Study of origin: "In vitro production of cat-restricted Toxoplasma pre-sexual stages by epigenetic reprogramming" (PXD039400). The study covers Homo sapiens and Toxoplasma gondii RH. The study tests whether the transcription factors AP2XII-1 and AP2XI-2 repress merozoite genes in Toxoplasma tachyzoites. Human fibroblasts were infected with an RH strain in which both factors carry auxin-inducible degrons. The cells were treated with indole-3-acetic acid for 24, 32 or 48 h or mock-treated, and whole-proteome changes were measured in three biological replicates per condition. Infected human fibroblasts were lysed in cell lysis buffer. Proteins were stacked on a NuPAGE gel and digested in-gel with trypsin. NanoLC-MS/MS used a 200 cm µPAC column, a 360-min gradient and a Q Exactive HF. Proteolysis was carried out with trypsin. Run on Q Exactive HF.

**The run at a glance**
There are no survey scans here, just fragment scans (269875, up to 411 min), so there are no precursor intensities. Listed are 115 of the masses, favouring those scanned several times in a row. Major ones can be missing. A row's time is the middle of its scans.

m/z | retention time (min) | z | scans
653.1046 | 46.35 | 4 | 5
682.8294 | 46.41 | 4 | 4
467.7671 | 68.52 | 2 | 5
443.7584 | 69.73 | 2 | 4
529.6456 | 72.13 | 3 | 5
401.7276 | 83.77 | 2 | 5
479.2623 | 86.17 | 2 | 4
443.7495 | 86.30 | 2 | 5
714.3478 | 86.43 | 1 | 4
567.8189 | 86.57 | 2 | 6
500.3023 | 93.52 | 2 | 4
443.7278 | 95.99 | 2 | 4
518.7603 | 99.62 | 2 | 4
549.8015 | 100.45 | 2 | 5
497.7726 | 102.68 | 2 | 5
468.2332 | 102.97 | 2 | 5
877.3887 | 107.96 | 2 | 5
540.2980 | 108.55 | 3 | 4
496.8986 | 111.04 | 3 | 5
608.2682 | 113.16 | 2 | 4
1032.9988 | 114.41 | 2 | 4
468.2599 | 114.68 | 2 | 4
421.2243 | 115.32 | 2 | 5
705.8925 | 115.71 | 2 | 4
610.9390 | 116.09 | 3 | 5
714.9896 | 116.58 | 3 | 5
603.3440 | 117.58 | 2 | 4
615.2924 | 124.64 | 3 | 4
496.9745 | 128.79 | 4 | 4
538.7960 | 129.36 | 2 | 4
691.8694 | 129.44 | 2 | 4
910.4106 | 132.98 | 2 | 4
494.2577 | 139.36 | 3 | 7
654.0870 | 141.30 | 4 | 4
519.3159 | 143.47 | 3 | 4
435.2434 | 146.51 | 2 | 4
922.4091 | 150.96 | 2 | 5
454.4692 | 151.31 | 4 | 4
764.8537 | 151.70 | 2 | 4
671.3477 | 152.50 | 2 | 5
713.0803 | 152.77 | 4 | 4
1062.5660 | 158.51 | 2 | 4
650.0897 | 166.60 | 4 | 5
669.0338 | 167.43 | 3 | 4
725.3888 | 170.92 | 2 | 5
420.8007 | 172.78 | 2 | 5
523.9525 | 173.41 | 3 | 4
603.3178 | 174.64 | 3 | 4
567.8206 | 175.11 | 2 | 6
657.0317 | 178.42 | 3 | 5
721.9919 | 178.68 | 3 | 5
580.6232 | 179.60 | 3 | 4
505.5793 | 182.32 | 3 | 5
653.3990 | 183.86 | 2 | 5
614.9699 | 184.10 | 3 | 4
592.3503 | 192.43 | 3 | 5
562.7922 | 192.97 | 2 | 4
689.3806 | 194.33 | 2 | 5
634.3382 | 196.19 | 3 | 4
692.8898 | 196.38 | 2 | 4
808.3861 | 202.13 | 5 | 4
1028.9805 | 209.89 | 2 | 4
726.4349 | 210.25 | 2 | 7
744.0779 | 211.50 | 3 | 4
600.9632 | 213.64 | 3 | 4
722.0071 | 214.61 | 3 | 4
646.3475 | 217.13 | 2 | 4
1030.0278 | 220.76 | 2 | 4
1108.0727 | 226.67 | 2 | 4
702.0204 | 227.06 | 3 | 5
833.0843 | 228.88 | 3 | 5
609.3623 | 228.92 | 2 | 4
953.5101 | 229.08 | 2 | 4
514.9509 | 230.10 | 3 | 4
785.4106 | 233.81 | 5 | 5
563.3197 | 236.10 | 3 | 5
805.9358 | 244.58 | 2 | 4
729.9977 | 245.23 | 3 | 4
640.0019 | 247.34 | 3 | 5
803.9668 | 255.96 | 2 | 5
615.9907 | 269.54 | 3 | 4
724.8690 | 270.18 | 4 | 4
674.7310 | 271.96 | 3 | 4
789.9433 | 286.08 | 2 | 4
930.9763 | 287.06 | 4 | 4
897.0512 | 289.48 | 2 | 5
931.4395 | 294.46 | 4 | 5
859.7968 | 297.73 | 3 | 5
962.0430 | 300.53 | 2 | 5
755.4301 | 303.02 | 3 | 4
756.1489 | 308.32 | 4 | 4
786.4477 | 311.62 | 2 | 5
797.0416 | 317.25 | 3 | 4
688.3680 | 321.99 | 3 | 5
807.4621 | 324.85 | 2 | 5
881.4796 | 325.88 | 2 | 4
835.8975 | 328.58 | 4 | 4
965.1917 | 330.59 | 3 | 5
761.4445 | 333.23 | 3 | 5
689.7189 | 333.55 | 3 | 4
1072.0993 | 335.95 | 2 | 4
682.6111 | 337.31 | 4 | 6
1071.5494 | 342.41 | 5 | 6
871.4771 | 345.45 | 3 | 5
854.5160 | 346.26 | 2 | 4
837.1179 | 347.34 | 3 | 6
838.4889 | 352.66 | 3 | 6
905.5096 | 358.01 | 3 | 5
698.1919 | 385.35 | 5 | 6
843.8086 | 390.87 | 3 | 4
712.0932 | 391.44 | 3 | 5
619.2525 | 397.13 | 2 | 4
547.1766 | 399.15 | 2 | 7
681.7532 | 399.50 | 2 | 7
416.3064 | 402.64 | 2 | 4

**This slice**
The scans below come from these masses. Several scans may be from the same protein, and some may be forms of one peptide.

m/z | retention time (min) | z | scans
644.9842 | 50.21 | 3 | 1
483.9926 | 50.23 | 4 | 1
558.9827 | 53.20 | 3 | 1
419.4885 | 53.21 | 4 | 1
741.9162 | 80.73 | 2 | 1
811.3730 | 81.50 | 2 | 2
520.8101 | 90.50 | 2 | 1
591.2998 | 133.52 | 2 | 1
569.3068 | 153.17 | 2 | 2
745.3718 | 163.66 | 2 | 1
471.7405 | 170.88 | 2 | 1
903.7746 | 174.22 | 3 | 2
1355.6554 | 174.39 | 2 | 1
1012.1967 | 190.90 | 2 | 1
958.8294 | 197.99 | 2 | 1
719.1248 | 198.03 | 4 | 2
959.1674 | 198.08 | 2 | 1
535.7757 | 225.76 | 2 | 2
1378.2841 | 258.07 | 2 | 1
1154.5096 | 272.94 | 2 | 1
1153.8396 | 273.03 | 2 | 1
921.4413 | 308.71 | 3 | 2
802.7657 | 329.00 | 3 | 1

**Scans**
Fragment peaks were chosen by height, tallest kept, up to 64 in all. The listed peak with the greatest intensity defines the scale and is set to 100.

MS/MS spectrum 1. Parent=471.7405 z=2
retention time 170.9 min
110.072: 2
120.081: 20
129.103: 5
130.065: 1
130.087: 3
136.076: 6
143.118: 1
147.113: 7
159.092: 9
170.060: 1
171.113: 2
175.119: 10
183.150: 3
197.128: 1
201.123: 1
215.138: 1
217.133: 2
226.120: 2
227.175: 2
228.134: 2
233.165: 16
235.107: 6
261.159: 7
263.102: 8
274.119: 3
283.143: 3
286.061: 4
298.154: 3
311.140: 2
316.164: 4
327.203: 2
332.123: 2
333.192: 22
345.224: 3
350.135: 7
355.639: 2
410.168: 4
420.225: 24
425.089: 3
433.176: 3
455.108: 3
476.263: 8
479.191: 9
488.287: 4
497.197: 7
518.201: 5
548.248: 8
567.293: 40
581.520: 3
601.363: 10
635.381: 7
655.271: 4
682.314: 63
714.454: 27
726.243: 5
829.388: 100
Match: IFDFSWK, very high, 99%
Protein: monodehydroascorbate reductase (NADH) (TGVEG_255890, A0A125YFQ5, Toxoplasma gondii)
Assigned peaks: {"829.39": "y6", "682.31": "y5", "567.29": "y4", "420.23": "y3", "333.19": "y2", "120.08": "immonium F", "233.17": "a2", "159.09": "immonium W", "263.10": "internal FD", "147.11": "y1", "350.14": "internal DFS", "261.16": "b2", "235.11": "internal FS", "129.10": "y1-H2O", "316.16": "y2-NH3", "130.09": "y1-NH3", "274.12": "internal SW", "332.12": "internal DFS-H2O"}

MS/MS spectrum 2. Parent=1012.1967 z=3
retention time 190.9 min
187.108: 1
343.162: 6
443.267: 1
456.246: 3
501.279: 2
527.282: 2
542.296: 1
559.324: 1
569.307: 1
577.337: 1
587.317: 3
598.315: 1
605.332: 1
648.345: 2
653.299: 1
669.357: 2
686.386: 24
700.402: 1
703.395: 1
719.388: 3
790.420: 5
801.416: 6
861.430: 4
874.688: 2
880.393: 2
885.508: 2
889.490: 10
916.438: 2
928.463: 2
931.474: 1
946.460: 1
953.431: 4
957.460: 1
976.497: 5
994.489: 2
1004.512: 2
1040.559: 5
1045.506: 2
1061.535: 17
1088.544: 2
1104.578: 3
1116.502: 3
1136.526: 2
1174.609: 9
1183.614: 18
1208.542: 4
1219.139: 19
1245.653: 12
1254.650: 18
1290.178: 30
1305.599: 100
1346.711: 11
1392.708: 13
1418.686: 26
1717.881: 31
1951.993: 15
Match: DVQIAAASAQKPHPEVFALGDVAAFPQTR, very high, 99%
Protein: monodehydroascorbate reductase (NADH) (TGVEG_255890, A0A125YFQ5, Toxoplasma gondii)
Assigned peaks: {"1717.88": "y16", "1290.18": "y25 2+", "1219.14": "y23 2+", "1254.65": "y24 2+", "1183.61": "y22 2+", "1061.54": "y10", "1951.99": "y18", "1392.71": "y13", "1245.65": "y12", "1346.71": "y26 2+", "889.49": "y8", "1174.61": "y11", "343.16": "b3", "976.50": "y18 2+", "790.42": "y7", "1040.56": "y19 2+", "1104.58": "y20 2+", "456.25": "b4", "719.39": "y6", "1004.51": "y9", "648.35": "y5", "527.28": "b5", "669.36": "b7", "501.28": "y4", "598.32": "b6", "187.11": "a2", "542.30": "b11 2+"}
Likely also present: FLGSSILPYEDDPELATR, charge 2, m/z 1012.00; its peaks: b6 605.33, y6 686.39, y8 916.44, y10 1208.54, y11 1305.60, y12 1418.69

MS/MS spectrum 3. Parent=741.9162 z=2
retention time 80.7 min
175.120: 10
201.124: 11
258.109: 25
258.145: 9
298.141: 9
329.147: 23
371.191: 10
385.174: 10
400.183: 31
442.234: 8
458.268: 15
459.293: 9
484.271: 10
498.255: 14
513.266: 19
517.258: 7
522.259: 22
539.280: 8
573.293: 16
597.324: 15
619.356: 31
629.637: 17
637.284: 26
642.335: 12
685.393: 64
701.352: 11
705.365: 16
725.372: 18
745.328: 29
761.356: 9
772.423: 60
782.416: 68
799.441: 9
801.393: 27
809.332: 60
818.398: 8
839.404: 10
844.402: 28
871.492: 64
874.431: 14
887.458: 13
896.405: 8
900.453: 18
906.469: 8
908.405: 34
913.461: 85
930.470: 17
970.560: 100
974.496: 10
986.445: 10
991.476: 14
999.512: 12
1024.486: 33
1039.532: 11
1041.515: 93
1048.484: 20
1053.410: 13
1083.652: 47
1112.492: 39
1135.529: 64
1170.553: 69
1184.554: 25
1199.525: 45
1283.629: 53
Match: AADAAIVVSPEAIQK, very high, 99%
Protein: monodehydroascorbate reductase (NADH) (TGVEG_255890, A0A125YFQ5, Toxoplasma gondii)
Assigned peaks: {"970.56": "y9", "871.49": "y8", "685.39": "y6", "772.42": "y7", "1083.65": "y10", "400.18": "b5", "258.11": "b3", "329.15": "b4", "513.27": "b6", "385.17": "internal SPEA", "371.19": "internal DAAI", "258.15": "y2-NH3", "459.29": "y4", "298.14": "internal PEA", "442.23": "internal EAIQ"}

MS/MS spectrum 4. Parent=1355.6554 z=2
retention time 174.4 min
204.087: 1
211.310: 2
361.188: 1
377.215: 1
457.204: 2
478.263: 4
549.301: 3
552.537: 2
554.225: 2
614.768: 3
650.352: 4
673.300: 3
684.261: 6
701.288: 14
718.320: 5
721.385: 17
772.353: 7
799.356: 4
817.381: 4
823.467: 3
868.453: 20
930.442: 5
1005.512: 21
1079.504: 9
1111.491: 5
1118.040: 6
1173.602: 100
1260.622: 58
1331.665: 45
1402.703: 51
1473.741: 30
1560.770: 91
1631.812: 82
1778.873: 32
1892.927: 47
Match: GGVFNNEVNFASAAASPAHFATATTTR selected as M+1, very high, 99%
Protein: Uncharacterized protein (TGRH88_014730, A0A7J6KCX3, Toxoplasma gondii)
Assigned peaks: {"1173.60": "y11", "1560.77": "y16", "1631.81": "y17", "1260.62": "y12", "1402.70": "y14", "1892.93": "y19", "1331.67": "y13", "1778.87": "y18", "1473.74": "y15", "1005.51": "y9", "868.45": "y8", "721.39": "y7", "701.29": "b7-NH3", "1118.04": "y22 2+", "718.32": "b7", "650.35": "y6", "478.26": "y4", "817.38": "b8", "549.30": "y5", "457.20": "internal NNEV", "377.22": "y3", "361.19": "b4"}

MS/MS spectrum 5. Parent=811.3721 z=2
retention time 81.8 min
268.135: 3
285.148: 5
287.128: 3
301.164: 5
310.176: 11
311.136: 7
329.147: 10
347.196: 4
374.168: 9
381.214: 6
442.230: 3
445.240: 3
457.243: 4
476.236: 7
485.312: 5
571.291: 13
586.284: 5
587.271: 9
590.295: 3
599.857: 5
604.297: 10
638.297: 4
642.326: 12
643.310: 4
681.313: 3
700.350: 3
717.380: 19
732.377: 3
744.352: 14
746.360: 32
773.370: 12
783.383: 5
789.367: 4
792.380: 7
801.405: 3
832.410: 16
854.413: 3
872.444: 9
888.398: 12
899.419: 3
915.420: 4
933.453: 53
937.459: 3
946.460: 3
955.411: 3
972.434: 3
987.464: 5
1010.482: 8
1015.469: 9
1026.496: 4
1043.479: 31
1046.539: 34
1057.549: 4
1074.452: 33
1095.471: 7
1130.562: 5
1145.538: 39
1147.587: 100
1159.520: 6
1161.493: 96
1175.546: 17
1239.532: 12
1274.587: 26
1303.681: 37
Match: SGTTISGEDMAGGFYK selected as M+1, very high, 99%
Protein: monodehydroascorbate reductase (NADH) (TGVEG_255890, A0A125YFQ5, Toxoplasma gondii)
Assigned peaks: {"1161.49": "y11", "1074.45": "y10", "1274.59": "y12", "571.29": "y5", "888.40": "y8", "642.33": "y6", "773.37": "y7", "310.18": "y2", "329.15": "b4-H2O", "604.30": "b7", "586.28": "b7-H2O", "457.24": "y3", "442.23": "b5-H2O"}

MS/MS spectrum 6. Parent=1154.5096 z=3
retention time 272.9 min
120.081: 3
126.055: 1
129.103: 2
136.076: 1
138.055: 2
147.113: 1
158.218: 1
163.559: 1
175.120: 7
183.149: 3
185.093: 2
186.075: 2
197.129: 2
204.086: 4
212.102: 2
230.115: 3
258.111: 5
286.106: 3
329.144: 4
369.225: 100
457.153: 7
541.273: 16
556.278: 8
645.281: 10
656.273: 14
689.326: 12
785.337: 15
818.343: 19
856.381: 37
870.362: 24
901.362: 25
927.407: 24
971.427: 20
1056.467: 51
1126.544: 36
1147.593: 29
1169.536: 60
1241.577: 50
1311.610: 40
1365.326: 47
Match: TAGEAC[Carbamidomethyl]DLLQEAEQEESESAAALEAAEDGDPPR selected as M+2, high, 85%; or anything else, very low, 15%
Protein: monodehydroascorbate reductase (NADH) (TGVEG_255890, A0A125YFQ5, Toxoplasma gondii)
Assigned peaks: {"369.23": "y3", "1169.54": "y11", "1056.47": "y10", "1311.61": "y13", "856.38": "y8", "927.41": "y9", "818.34": "b8", "541.27": "y5", "785.34": "y7", "175.12": "y1", "258.11": "internal QE", "329.14": "internal QEA", "230.12": "b3", "212.10": "b3-H2O"}

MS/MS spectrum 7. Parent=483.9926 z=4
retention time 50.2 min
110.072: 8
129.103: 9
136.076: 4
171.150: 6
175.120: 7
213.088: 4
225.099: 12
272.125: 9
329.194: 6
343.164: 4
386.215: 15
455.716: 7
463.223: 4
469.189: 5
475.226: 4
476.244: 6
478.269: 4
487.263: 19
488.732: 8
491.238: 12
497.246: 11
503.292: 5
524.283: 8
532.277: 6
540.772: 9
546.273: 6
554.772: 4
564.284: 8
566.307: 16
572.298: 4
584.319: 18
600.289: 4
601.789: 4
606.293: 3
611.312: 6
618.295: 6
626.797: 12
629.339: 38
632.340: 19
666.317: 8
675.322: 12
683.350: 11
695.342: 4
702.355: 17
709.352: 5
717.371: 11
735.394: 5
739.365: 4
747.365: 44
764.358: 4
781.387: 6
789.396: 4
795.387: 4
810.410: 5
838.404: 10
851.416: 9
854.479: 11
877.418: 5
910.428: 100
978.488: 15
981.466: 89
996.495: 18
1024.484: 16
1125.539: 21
Match: SHTWGAERPPTEPTGPGR, high, 90%
Protein: monodehydroascorbate reductase (NADH) (TGVEG_255890, A0A125YFQ5, Toxoplasma gondii)
Assigned peaks: {"487.26": "y5", "584.32": "y6", "702.36": "y14-H2O 2+", "566.31": "y6-H2O", "386.22": "y4", "225.10": "b2", "675.32": "b12 2+", "851.42": "b16 2+", "666.32": "b12-H2O 2+", "110.07": "immonium H", "175.12": "y1", "329.19": "y3", "695.34": "y7-H2O", "795.39": "y15-H2O 2+", "463.22": "b8 2+", "601.79": "b11-H2O 2+"}

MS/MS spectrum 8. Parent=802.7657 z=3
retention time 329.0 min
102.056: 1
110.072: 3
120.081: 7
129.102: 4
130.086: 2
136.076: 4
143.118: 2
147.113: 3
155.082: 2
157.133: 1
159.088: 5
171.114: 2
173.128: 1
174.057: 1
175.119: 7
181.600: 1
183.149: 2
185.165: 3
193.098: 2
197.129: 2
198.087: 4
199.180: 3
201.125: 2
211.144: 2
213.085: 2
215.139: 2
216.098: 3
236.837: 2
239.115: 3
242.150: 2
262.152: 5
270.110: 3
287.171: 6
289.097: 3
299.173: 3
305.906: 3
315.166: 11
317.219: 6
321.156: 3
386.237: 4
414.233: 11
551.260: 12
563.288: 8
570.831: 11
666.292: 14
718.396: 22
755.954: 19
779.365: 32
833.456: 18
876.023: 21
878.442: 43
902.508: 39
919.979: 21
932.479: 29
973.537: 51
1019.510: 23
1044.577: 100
Match: GSAVVIGSGFTGTEVAAALC[Carbamidomethyl]QLGLK, high, 90%
Protein: monodehydroascorbate reductase (NADH) (TGVEG_255890, A0A125YFQ5, Toxoplasma gondii)
Assigned peaks: {"1044.58": "y10", "973.54": "y9", "902.51": "y8", "718.40": "y6", "315.17": "b4", "414.23": "b5", "120.08": "immonium F", "287.17": "a4", "317.22": "y3", "386.24": "a5", "129.10": "y1-H2O", "198.09": "b3-H2O", "299.17": "internal QLG", "216.10": "b3", "289.10": "internal C[Carbamidomethyl]Q", "147.11": "y1", "242.15": "internal QL", "171.11": "internal AV", "143.12": "internal AV-CO", "130.09": "y1-NH3", "102.06": "immonium E"}

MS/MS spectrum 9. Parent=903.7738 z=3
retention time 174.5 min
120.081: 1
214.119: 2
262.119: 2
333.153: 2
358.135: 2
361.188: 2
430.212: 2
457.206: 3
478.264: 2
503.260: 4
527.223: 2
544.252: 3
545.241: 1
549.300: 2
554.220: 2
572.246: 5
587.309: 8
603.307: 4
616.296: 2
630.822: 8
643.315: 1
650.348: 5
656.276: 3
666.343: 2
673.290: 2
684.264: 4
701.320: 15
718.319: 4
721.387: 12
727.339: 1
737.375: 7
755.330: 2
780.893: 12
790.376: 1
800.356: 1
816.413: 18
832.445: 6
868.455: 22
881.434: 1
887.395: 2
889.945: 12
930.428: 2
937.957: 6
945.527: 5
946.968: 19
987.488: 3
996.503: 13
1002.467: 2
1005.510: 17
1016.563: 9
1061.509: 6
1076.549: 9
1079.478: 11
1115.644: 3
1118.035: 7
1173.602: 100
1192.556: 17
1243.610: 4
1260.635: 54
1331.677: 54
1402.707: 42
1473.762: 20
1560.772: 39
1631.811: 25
Match: GGVFNNEVNFASAAASPAHFATATTTR, very high, 99%
Protein: Uncharacterized protein (TGRH88_014730, A0A7J6KCX3, Toxoplasma gondii)
Assigned peaks: {"1173.60": "y11", "1331.68": "y13", "1260.64": "y12", "1402.71": "y14", "1560.77": "y16", "1631.81": "y17", "868.46": "y8", "1473.76": "y15", "946.97": "y19 2+", "816.41": "y17 2+", "1005.51": "y9", "996.50": "y20 2+", "889.95": "y18 2+", "721.39": "y7", "780.89": "y16 2+", "1076.55": "y10", "587.31": "y11 2+", "630.82": "y12 2+", "737.38": "y15 2+", "1118.04": "y22 2+", "937.96": "y19-H2O 2+", "572.25": "b6-NH3", "650.35": "y6", "1243.61": "y12-NH3", "503.26": "y9 2+", "718.32": "b7", "457.21": "internal NNEV", "262.12": "internal FN", "666.34": "y13 2+", "358.14": "internal NNE", "214.12": "b3", "478.26": "y4", "361.19": "b4", "549.30": "y5", "800.36": "b8-NH3", "881.43": "y18-NH3 2+", "120.08": "immonium F"}

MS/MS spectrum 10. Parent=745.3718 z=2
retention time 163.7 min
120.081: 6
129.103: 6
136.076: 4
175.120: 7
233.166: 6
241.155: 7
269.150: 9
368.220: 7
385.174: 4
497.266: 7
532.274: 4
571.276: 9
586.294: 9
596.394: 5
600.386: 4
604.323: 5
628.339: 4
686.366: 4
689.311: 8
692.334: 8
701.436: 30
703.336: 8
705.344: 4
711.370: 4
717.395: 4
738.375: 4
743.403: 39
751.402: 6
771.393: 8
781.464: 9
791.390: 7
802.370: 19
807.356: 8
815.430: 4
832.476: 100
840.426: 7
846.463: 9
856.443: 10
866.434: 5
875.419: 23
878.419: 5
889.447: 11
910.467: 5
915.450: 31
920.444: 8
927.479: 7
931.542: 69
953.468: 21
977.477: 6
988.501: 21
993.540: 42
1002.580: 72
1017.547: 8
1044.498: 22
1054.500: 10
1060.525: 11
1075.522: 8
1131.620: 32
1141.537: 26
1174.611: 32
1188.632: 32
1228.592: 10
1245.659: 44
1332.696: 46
Match: IFSPELSEFYEK selected as M+1, high, 85%; or anything else, very low, 15%
Protein: monodehydroascorbate reductase (NADH) (TGVEG_255890, A0A125YFQ5, Toxoplasma gondii)
Assigned peaks: {"915.45": "y7", "1141.54": "y9", "1044.50": "y8", "802.37": "y6", "1228.59": "y10", "571.28": "y9 2+", "586.29": "y4", "233.17": "a2", "120.08": "immonium F", "129.10": "y1-H2O", "136.08": "immonium Y"}

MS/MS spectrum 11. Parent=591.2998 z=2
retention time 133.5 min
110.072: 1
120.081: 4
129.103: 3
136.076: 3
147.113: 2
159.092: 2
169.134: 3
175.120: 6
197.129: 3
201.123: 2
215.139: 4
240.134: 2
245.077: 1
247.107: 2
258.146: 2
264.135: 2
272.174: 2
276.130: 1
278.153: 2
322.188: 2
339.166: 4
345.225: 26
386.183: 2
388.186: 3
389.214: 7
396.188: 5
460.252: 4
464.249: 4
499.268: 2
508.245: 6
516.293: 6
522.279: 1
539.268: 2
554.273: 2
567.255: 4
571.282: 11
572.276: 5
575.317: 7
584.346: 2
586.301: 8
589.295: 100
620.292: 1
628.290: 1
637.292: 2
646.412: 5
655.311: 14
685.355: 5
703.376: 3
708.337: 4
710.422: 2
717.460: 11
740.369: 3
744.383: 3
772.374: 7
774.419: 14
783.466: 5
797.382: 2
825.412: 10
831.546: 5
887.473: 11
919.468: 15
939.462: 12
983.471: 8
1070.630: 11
Match: ELNGLFTEMK, very high, 99%
Protein: Transmembrane protein (TGVEG_310180, A0A125YKJ1, Toxoplasma gondii)
Assigned peaks: {"655.31": "y5", "939.46": "y8", "825.41": "y7", "508.25": "y4", "396.19": "b4-H2O", "215.14": "a2", "339.17": "b3-H2O", "120.08": "immonium F", "129.10": "y1-H2O", "147.11": "y1", "278.15": "y2", "637.29": "y5-H2O"}

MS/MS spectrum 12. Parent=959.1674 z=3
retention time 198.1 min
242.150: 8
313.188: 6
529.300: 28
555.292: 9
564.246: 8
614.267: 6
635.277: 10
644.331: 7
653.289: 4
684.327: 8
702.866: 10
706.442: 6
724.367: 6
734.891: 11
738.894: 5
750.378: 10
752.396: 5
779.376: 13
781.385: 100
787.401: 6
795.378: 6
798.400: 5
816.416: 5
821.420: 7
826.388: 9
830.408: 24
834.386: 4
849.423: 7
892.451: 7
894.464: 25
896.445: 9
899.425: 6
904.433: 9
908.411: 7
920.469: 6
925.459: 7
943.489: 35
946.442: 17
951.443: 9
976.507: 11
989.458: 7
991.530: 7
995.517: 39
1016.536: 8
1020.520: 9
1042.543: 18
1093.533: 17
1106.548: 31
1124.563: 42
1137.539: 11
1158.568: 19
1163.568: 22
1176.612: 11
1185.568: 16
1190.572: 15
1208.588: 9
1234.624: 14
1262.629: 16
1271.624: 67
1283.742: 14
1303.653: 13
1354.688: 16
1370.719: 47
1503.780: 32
Match: LQAALEQEHLVDGVVFETLPEHAEAK selected as M+2, very high, 99%
Protein: Homocysteine S-methyltransferase-1 (BN1205_076690, B6KB25, Toxoplasma gondii)
Assigned peaks: {"781.39": "y7", "1271.62": "y11", "1370.72": "y12", "1124.56": "y10", "995.52": "y9", "1503.78": "b14", "1106.55": "y10-H2O", "894.46": "y8", "702.87": "b13 2+", "635.28": "internal PEHAEA", "555.29": "y5", "1020.52": "b9", "684.33": "y6", "242.15": "b2", "564.25": "internal PEHAE", "821.42": "y15 2+", "313.19": "b3", "752.40": "b14 2+"}

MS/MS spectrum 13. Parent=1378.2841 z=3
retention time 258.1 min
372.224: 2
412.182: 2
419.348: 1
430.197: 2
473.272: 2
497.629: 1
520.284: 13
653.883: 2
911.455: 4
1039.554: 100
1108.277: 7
Match: TAGEAC[Carbamidomethyl]DLLQEAEQEESESAAALEAAEDGDPPRTDTPQK selected as M+3, low, 50%; or TAGEAC[Carbamidomethyl]DLLQ[Deamidated]EAEQEESESAAALEAAEDGDPPRTDTPQK selected as M+2, very low, 5%; or TAGEAC[Carbamidomethyl]DLLQEAEQ[Deamidated]EESESAAALEAAEDGDPPRTDTPQK selected as M+2, very low, 5%; or anything else, low, 40%
Protein: monodehydroascorbate reductase (NADH) (TGVEG_255890, A0A125YFQ5, Toxoplasma gondii), if the peptide is right
Assigned peaks (top candidate): {"1039.55": "y9", "520.28": "y9 2+", "473.27": "y4", "372.22": "y3", "412.18": "b5-H2O", "430.20": "b5"}

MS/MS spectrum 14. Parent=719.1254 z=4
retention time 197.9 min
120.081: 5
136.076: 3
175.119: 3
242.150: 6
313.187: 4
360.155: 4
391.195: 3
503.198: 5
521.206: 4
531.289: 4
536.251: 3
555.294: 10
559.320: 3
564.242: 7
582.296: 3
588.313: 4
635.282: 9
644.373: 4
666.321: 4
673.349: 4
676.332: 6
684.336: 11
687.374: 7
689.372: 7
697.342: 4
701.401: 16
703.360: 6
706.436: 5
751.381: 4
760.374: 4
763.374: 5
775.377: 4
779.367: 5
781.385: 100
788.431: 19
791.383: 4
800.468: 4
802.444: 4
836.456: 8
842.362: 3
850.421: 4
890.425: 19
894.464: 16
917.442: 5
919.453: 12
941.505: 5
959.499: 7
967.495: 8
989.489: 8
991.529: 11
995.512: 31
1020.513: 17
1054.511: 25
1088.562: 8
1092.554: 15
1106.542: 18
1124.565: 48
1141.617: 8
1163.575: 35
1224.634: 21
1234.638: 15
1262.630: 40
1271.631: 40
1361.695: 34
Match: LQAALEQEHLVDGVVFETLPEHAEAK, high, 90%
Protein: Homocysteine S-methyltransferase-1 (BN1205_076690, B6KB25, Toxoplasma gondii)
Assigned peaks: {"781.39": "y7", "1124.57": "y10", "1271.63": "y11", "995.51": "y9", "1106.54": "y10-H2O", "1020.51": "b9", "894.46": "y8", "684.34": "y6", "555.29": "y5", "635.28": "internal PEHAEA", "564.24": "internal PEHAE", "242.15": "b2", "120.08": "immonium F", "763.37": "y7-H2O", "666.32": "y6-H2O", "313.19": "b3", "391.20": "y7 2+"}

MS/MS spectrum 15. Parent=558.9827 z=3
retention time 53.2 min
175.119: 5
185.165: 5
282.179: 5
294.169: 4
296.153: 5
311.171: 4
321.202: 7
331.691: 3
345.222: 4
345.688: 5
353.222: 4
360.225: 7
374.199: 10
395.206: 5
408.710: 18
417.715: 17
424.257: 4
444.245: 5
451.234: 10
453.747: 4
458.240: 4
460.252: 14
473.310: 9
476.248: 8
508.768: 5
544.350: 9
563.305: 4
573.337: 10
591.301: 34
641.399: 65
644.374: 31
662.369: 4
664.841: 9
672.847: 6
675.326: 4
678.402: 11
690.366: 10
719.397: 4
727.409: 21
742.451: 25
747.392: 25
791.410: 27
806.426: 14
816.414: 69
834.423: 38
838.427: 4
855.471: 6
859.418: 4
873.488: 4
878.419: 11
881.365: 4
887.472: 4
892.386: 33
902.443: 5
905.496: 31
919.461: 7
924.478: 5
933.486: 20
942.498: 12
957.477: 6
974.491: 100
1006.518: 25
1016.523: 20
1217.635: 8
Match: HRPAEVGSVTPAIAAAK, very high, 99%
Protein: Uncharacterized protein (TGRH88_014730, A0A7J6KCX3, Toxoplasma gondii)
Assigned peaks: {"816.41": "b8-H2O", "641.40": "y7", "834.42": "b8", "591.30": "b5", "905.50": "a9", "742.45": "y8", "747.39": "b7", "1016.52": "b10-H2O", "933.49": "b9", "408.71": "b8-H2O 2+", "417.72": "b8 2+", "806.43": "a8", "690.37": "b6", "374.20": "b7 2+", "473.31": "y5", "544.35": "y6", "360.23": "y4", "321.20": "y7 2+", "508.77": "b10-H2O 2+", "444.25": "b4-H2O", "296.15": "b5 2+", "345.69": "b6 2+", "424.26": "internal PAIAA", "458.24": "b9-H2O 2+", "294.17": "b2", "719.40": "a7", "563.31": "a5"}

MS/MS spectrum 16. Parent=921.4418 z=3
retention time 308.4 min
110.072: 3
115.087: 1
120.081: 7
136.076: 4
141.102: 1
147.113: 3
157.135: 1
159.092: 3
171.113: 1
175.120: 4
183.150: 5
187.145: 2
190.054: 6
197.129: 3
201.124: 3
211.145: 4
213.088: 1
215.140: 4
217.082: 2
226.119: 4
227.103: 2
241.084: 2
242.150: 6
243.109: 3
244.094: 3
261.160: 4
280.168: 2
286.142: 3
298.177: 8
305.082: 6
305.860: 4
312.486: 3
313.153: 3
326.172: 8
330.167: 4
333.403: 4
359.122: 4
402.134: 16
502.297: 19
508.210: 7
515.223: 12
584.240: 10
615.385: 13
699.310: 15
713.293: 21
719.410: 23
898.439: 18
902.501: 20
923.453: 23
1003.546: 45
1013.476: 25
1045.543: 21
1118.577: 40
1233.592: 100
Match: [Acetyl]-M[Oxidation]DPLSELQDDLTLDDTSEALNQLK, high, 90%
Protein: Rho GTPase-activating protein 1 (ARHGAP1, Q07960, Homo sapiens)
Assigned peaks: {"1233.59": "y11", "1003.55": "y9", "1118.58": "y10", "713.29": "b6-H2O", "902.50": "y8", "502.30": "y4", "402.13": "b3", "615.39": "y5", "515.22": "b4", "584.24": "b5-H2O", "298.18": "internal PLS", "326.17": "internal DPL", "305.08": "b2", "190.05": "b1", "242.15": "internal LQ", "183.15": "internal PL-CO", "215.14": "internal LT", "211.15": "internal PL", "330.17": "internal LSE", "359.12": "internal QDD", "201.12": "internal LS", "147.11": "y1", "197.13": "internal LT-H2O", "244.09": "internal QD", "243.11": "internal NQ", "241.08": "b2-CH4SO", "280.17": "internal PLS-H2O", "217.08": "internal SE", "187.15": "internal LT-CO", "213.09": "internal DP"}

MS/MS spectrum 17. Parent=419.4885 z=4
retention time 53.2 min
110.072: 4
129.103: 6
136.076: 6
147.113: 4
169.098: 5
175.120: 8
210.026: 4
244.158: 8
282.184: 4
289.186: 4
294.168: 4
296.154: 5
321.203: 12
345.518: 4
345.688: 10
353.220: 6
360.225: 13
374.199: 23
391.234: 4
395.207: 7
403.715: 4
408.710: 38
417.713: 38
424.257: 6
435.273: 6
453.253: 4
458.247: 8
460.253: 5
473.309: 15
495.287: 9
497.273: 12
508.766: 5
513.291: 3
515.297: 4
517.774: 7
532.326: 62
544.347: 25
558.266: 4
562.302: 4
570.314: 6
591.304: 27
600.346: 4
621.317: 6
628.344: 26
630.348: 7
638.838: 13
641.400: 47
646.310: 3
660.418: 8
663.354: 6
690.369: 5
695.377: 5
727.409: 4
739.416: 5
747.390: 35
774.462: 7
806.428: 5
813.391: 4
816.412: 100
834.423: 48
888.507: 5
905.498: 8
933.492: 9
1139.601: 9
Same neutral mass as scan 15, at another charge and at about the same time. Recurring here: scan 15's b8, b8 2+, b9, y4, y5, y6, y7 and y7 2+.
Match: HRPAEVGSVTPAIAAAK, very high, 99%
Protein: Uncharacterized protein (TGRH88_014730, A0A7J6KCX3, Toxoplasma gondii)
Assigned peaks: {"816.41": "b8-H2O", "834.42": "b8", "641.40": "y7", "417.71": "b8 2+", "408.71": "b8-H2O 2+", "747.39": "b7", "591.30": "b5", "544.35": "y6", "374.20": "b7 2+", "473.31": "y5", "360.23": "y4", "321.20": "y7 2+", "345.69": "b6 2+", "933.49": "b9", "905.50": "a9", "458.25": "b9-H2O 2+", "517.77": "b10 2+", "353.22": "internal PAIA", "424.26": "internal PAIAA", "129.10": "y1-H2O", "690.37": "b6", "806.43": "a8", "508.77": "b10-H2O 2+", "296.15": "b5 2+", "169.10": "internal PA", "282.18": "internal PAI", "345.52": "b10 3+", "110.07": "immonium H", "294.17": "b2", "289.19": "y3", "147.11": "y1", "513.29": "y16 3+"}

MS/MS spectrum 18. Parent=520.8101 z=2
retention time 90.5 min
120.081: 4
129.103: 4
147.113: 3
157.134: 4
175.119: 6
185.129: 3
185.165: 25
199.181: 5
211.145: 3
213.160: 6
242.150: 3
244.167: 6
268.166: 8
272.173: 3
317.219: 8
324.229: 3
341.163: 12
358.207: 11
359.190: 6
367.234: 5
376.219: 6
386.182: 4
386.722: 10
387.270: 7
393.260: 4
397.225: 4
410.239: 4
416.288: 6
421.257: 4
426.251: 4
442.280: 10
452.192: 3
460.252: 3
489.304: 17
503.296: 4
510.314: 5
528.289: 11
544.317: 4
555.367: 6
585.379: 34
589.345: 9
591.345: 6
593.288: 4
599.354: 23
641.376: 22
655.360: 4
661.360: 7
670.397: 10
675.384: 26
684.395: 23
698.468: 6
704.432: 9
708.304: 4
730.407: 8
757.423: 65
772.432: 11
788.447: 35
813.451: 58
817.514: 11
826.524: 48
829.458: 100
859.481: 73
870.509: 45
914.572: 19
Match: AVLSAPDLVR, very high, 99%
Protein: Homocysteine S-methyltransferase-1 (BN1205_076690, B6KB25, Toxoplasma gondii)
Assigned peaks: {"757.42": "y7", "870.51": "y8", "599.35": "y5", "670.40": "y6", "387.27": "y3", "175.12": "y1"}

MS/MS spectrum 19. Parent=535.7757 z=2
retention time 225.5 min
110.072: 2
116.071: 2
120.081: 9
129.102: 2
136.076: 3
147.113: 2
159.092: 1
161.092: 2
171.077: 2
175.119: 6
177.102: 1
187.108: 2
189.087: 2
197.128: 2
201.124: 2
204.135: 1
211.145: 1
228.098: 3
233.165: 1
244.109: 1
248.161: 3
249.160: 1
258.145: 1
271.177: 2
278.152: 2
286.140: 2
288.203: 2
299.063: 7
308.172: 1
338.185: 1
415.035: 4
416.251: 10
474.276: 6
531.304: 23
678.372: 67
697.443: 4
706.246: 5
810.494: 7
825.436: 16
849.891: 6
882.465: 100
Match: STGFFGWLR, very high, 99%
Protein: Uncharacterized protein (TGRH88_014730, A0A7J6KCX3, Toxoplasma gondii)
Assigned peaks: {"882.47": "y7", "678.37": "y5", "531.30": "y4", "825.44": "y6", "120.08": "immonium F", "474.28": "y3", "175.12": "y1", "228.10": "b3-H2O", "171.08": "b2-H2O", "288.20": "y2", "271.18": "y2-NH3", "189.09": "b2", "161.09": "a2", "244.11": "internal GW", "159.09": "immonium W"}

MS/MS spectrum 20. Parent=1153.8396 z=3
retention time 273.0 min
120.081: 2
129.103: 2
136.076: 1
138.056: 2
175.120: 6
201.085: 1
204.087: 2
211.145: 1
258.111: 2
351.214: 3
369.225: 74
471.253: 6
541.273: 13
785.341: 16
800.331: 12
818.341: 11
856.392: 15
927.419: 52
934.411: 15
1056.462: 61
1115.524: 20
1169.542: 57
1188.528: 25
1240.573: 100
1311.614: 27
Match: TAGEAC[Carbamidomethyl]DLLQEAEQEESESAAALEAAEDGDPPR, high, 90%
Protein: monodehydroascorbate reductase (NADH) (TGVEG_255890, A0A125YFQ5, Toxoplasma gondii)
Assigned peaks: {"1240.57": "y12", "369.23": "y3", "1056.46": "y10", "1169.54": "y11", "927.42": "y9", "1311.61": "y13", "1188.53": "b11", "785.34": "y7", "856.39": "y8", "541.27": "y5", "800.33": "b8-H2O", "818.34": "b8", "175.12": "y1", "351.21": "y3-H2O", "258.11": "internal QE", "201.09": "internal EA"}

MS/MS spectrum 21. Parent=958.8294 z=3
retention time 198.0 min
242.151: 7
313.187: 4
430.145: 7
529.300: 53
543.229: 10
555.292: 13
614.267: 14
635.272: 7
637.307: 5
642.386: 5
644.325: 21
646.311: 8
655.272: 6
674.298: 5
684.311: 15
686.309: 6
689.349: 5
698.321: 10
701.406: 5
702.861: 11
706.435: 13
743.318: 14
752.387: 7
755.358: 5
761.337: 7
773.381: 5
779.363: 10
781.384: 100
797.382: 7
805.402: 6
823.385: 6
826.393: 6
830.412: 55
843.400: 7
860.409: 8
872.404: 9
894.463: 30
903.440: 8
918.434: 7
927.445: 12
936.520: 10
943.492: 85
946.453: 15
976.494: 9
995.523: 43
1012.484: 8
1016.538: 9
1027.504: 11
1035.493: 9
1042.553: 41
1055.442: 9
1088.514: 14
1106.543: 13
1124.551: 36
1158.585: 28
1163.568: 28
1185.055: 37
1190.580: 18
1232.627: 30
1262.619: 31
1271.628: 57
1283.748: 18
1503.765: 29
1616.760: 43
Match: LQAALEQEHLVDGVVFETLPEHAEAK selected as M+1, high, 90%
Protein: Homocysteine S-methyltransferase-1 (BN1205_076690, B6KB25, Toxoplasma gondii)
Assigned peaks: {"781.38": "y7", "1271.63": "y11", "995.52": "y9", "1124.55": "y10", "894.46": "y8", "1503.77": "b14", "555.29": "y5", "1106.54": "y10-H2O", "702.86": "b13 2+", "752.39": "b14 2+", "242.15": "b2", "313.19": "b3"}

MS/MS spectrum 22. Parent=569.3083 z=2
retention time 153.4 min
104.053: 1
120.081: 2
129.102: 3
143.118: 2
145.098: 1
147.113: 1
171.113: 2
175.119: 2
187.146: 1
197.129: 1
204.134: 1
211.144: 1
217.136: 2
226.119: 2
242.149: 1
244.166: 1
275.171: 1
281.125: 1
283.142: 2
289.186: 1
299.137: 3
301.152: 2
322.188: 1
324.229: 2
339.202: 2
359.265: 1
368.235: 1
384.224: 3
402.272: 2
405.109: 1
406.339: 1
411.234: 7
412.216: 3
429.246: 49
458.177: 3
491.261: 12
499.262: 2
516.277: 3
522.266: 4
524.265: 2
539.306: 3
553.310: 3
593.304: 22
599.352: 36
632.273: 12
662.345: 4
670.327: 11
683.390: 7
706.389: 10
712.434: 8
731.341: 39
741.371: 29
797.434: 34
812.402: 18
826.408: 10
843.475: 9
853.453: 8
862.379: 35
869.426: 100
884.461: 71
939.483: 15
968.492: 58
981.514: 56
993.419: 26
Match: GVPSNIFTFR, very high, 98%
Protein: monodehydroascorbate reductase (NADH) (TGVEG_255890, A0A125YFQ5, Toxoplasma gondii)
Assigned peaks: {"884.46": "y7", "981.51": "y8", "797.43": "y6", "491.26": "y8 2+", "683.39": "y5", "129.10": "a2", "299.14": "internal PSN", "412.22": "internal PSNI", "175.12": "y1", "120.08": "immonium F", "322.19": "y2", "281.13": "internal PSN-H2O"}
Likely also present: KDC[Carbamidomethyl]EVVMMIGLPGAGK, charge 3, m/z 568.96; its peaks: y1 147.11, y2 204.13, y3 275.17, y5 429.25, y7 599.35, b5 632.27, y8 712.43, b6 731.34, y9 843.48, b7 862.38, b8 993.42

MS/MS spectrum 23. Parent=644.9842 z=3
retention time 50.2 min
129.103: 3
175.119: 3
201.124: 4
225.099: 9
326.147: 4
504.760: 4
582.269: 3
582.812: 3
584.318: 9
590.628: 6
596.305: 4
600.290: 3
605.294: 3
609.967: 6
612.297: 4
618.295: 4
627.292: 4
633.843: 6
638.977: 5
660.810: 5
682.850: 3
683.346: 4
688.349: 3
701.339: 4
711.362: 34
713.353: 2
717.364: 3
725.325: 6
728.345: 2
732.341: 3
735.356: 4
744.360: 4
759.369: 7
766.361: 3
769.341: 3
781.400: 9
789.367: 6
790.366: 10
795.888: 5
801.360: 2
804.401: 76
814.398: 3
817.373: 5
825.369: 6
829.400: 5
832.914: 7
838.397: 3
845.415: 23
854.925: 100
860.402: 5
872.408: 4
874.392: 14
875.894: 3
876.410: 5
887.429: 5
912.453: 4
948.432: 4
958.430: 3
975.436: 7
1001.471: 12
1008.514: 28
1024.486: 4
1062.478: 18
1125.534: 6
The same neutral mass as scan 7, in a different charge state and at about the same time. Shared peaks include that scan's b2, y1 and y6.
Match: SHTWGAERPPTEPTGPGR, very high, 99%
Protein: monodehydroascorbate reductase (NADH) (TGVEG_255890, A0A125YFQ5, Toxoplasma gondii)
Assigned peaks: {"854.93": "y16 2+", "804.40": "y15 2+", "711.36": "y14 2+", "1008.51": "y10", "225.10": "b2", "584.32": "y6", "795.89": "y15-NH3 2+", "638.98": "p-H2O 3+", "326.15": "b3", "683.35": "y13 2+ M+1", "504.76": "y10 2+", "175.12": "y1", "682.85": "y13 2+", "582.81": "y11 2+", "713.35": "y7"}

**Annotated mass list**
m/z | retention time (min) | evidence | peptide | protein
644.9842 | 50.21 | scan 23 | SHTWGAERPPTEPTGPGR | monodehydroascorbate reductase (NADH) (A0A125YFQ5)
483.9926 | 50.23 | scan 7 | SHTWGAERPPTEPTGPGR | monodehydroascorbate reductase (NADH) (A0A125YFQ5)
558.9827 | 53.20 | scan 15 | HRPAEVGSVTPAIAAAK | Uncharacterized protein (A0A7J6KCX3)
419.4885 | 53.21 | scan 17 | HRPAEVGSVTPAIAAAK | Uncharacterized protein (A0A7J6KCX3)
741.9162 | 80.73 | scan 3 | AADAAIVVSPEAIQK | monodehydroascorbate reductase (NADH) (A0A125YFQ5)
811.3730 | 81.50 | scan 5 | SGTTISGEDMAGGFYK selected as M+1 | monodehydroascorbate reductase (NADH) (A0A125YFQ5)
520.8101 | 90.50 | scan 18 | AVLSAPDLVR | Homocysteine S-methyltransferase-1 (B6KB25)
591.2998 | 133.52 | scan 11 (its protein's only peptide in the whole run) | ELNGLFTEMK | Transmembrane protein (A0A125YKJ1) (rests on one peptide)
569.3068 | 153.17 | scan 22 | GVPSNIFTFR | monodehydroascorbate reductase (NADH) (A0A125YFQ5)
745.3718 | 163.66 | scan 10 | IFSPELSEFYEK selected as M+1 | monodehydroascorbate reductase (NADH) (A0A125YFQ5)
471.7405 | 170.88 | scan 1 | IFDFSWK | monodehydroascorbate reductase (NADH) (A0A125YFQ5)
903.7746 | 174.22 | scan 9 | GGVFNNEVNFASAAASPAHFATATTTR | Uncharacterized protein (A0A7J6KCX3)
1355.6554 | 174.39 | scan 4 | GGVFNNEVNFASAAASPAHFATATTTR selected as M+1 | Uncharacterized protein (A0A7J6KCX3)
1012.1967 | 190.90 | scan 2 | DVQIAAASAQKPHPEVFALGDVAAFPQTR | monodehydroascorbate reductase (NADH) (A0A125YFQ5)
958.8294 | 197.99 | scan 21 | LQAALEQEHLVDGVVFETLPEHAEAK selected as M+1 | Homocysteine S-methyltransferase-1 (B6KB25)
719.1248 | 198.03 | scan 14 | LQAALEQEHLVDGVVFETLPEHAEAK | Homocysteine S-methyltransferase-1 (B6KB25)
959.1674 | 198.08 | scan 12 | LQAALEQEHLVDGVVFETLPEHAEAK selected as M+2 | Homocysteine S-methyltransferase-1 (B6KB25)
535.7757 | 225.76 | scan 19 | STGFFGWLR | Uncharacterized protein (A0A7J6KCX3)
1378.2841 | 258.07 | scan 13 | TAGEAC[Carbamidomethyl]DLLQEAEQEESESAAALEAAEDGDPPRTDTPQK selected as M+3 (only a guess) | monodehydroascorbate reductase (NADH) (A0A125YFQ5), if the peptide is right
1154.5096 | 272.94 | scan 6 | TAGEAC[Carbamidomethyl]DLLQEAEQEESESAAALEAAEDGDPPR selected as M+2 | monodehydroascorbate reductase (NADH) (A0A125YFQ5)
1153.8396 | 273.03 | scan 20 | TAGEAC[Carbamidomethyl]DLLQEAEQEESESAAALEAAEDGDPPR | monodehydroascorbate reductase (NADH) (A0A125YFQ5)
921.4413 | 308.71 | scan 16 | [Acetyl]-M[Oxidation]DPLSELQDDLTLDDTSEALNQLK | ARHGAP1
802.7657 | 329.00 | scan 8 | GSAVVIGSGFTGTEVAAALC[Carbamidomethyl]QLGLK | monodehydroascorbate reductase (NADH) (A0A125YFQ5)

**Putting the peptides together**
- Scans 1, 2, 3, 5, 6, 7, 8, 10, 20, 22 and 23: 9 peptides of monodehydroascorbate reductase (NADH) (TGVEG_255890, A0A125YFQ5, Toxoplasma gondii). These scans cover residues 128-143, 195-212, 368-377, 419-443, 457-468, 557-585, 623-655, 689-695 and 748-762 of its 788 residues. Scan 13 may belong here too.
- Scans 4, 9, 15, 17 and 19: 3 peptides of Uncharacterized protein (TGRH88_014730, A0A7J6KCX3, Toxoplasma gondii). These scans cover residues 38-54, 158-184 and 220-228 of its 232 residues.
- Scans 12, 14, 18 and 21: 2 peptides of Homocysteine S-methyltransferase-1 (BN1205_076690, B6KB25, Toxoplasma gondii). These scans cover residues 38-47 and 191-216 of its 434 residues.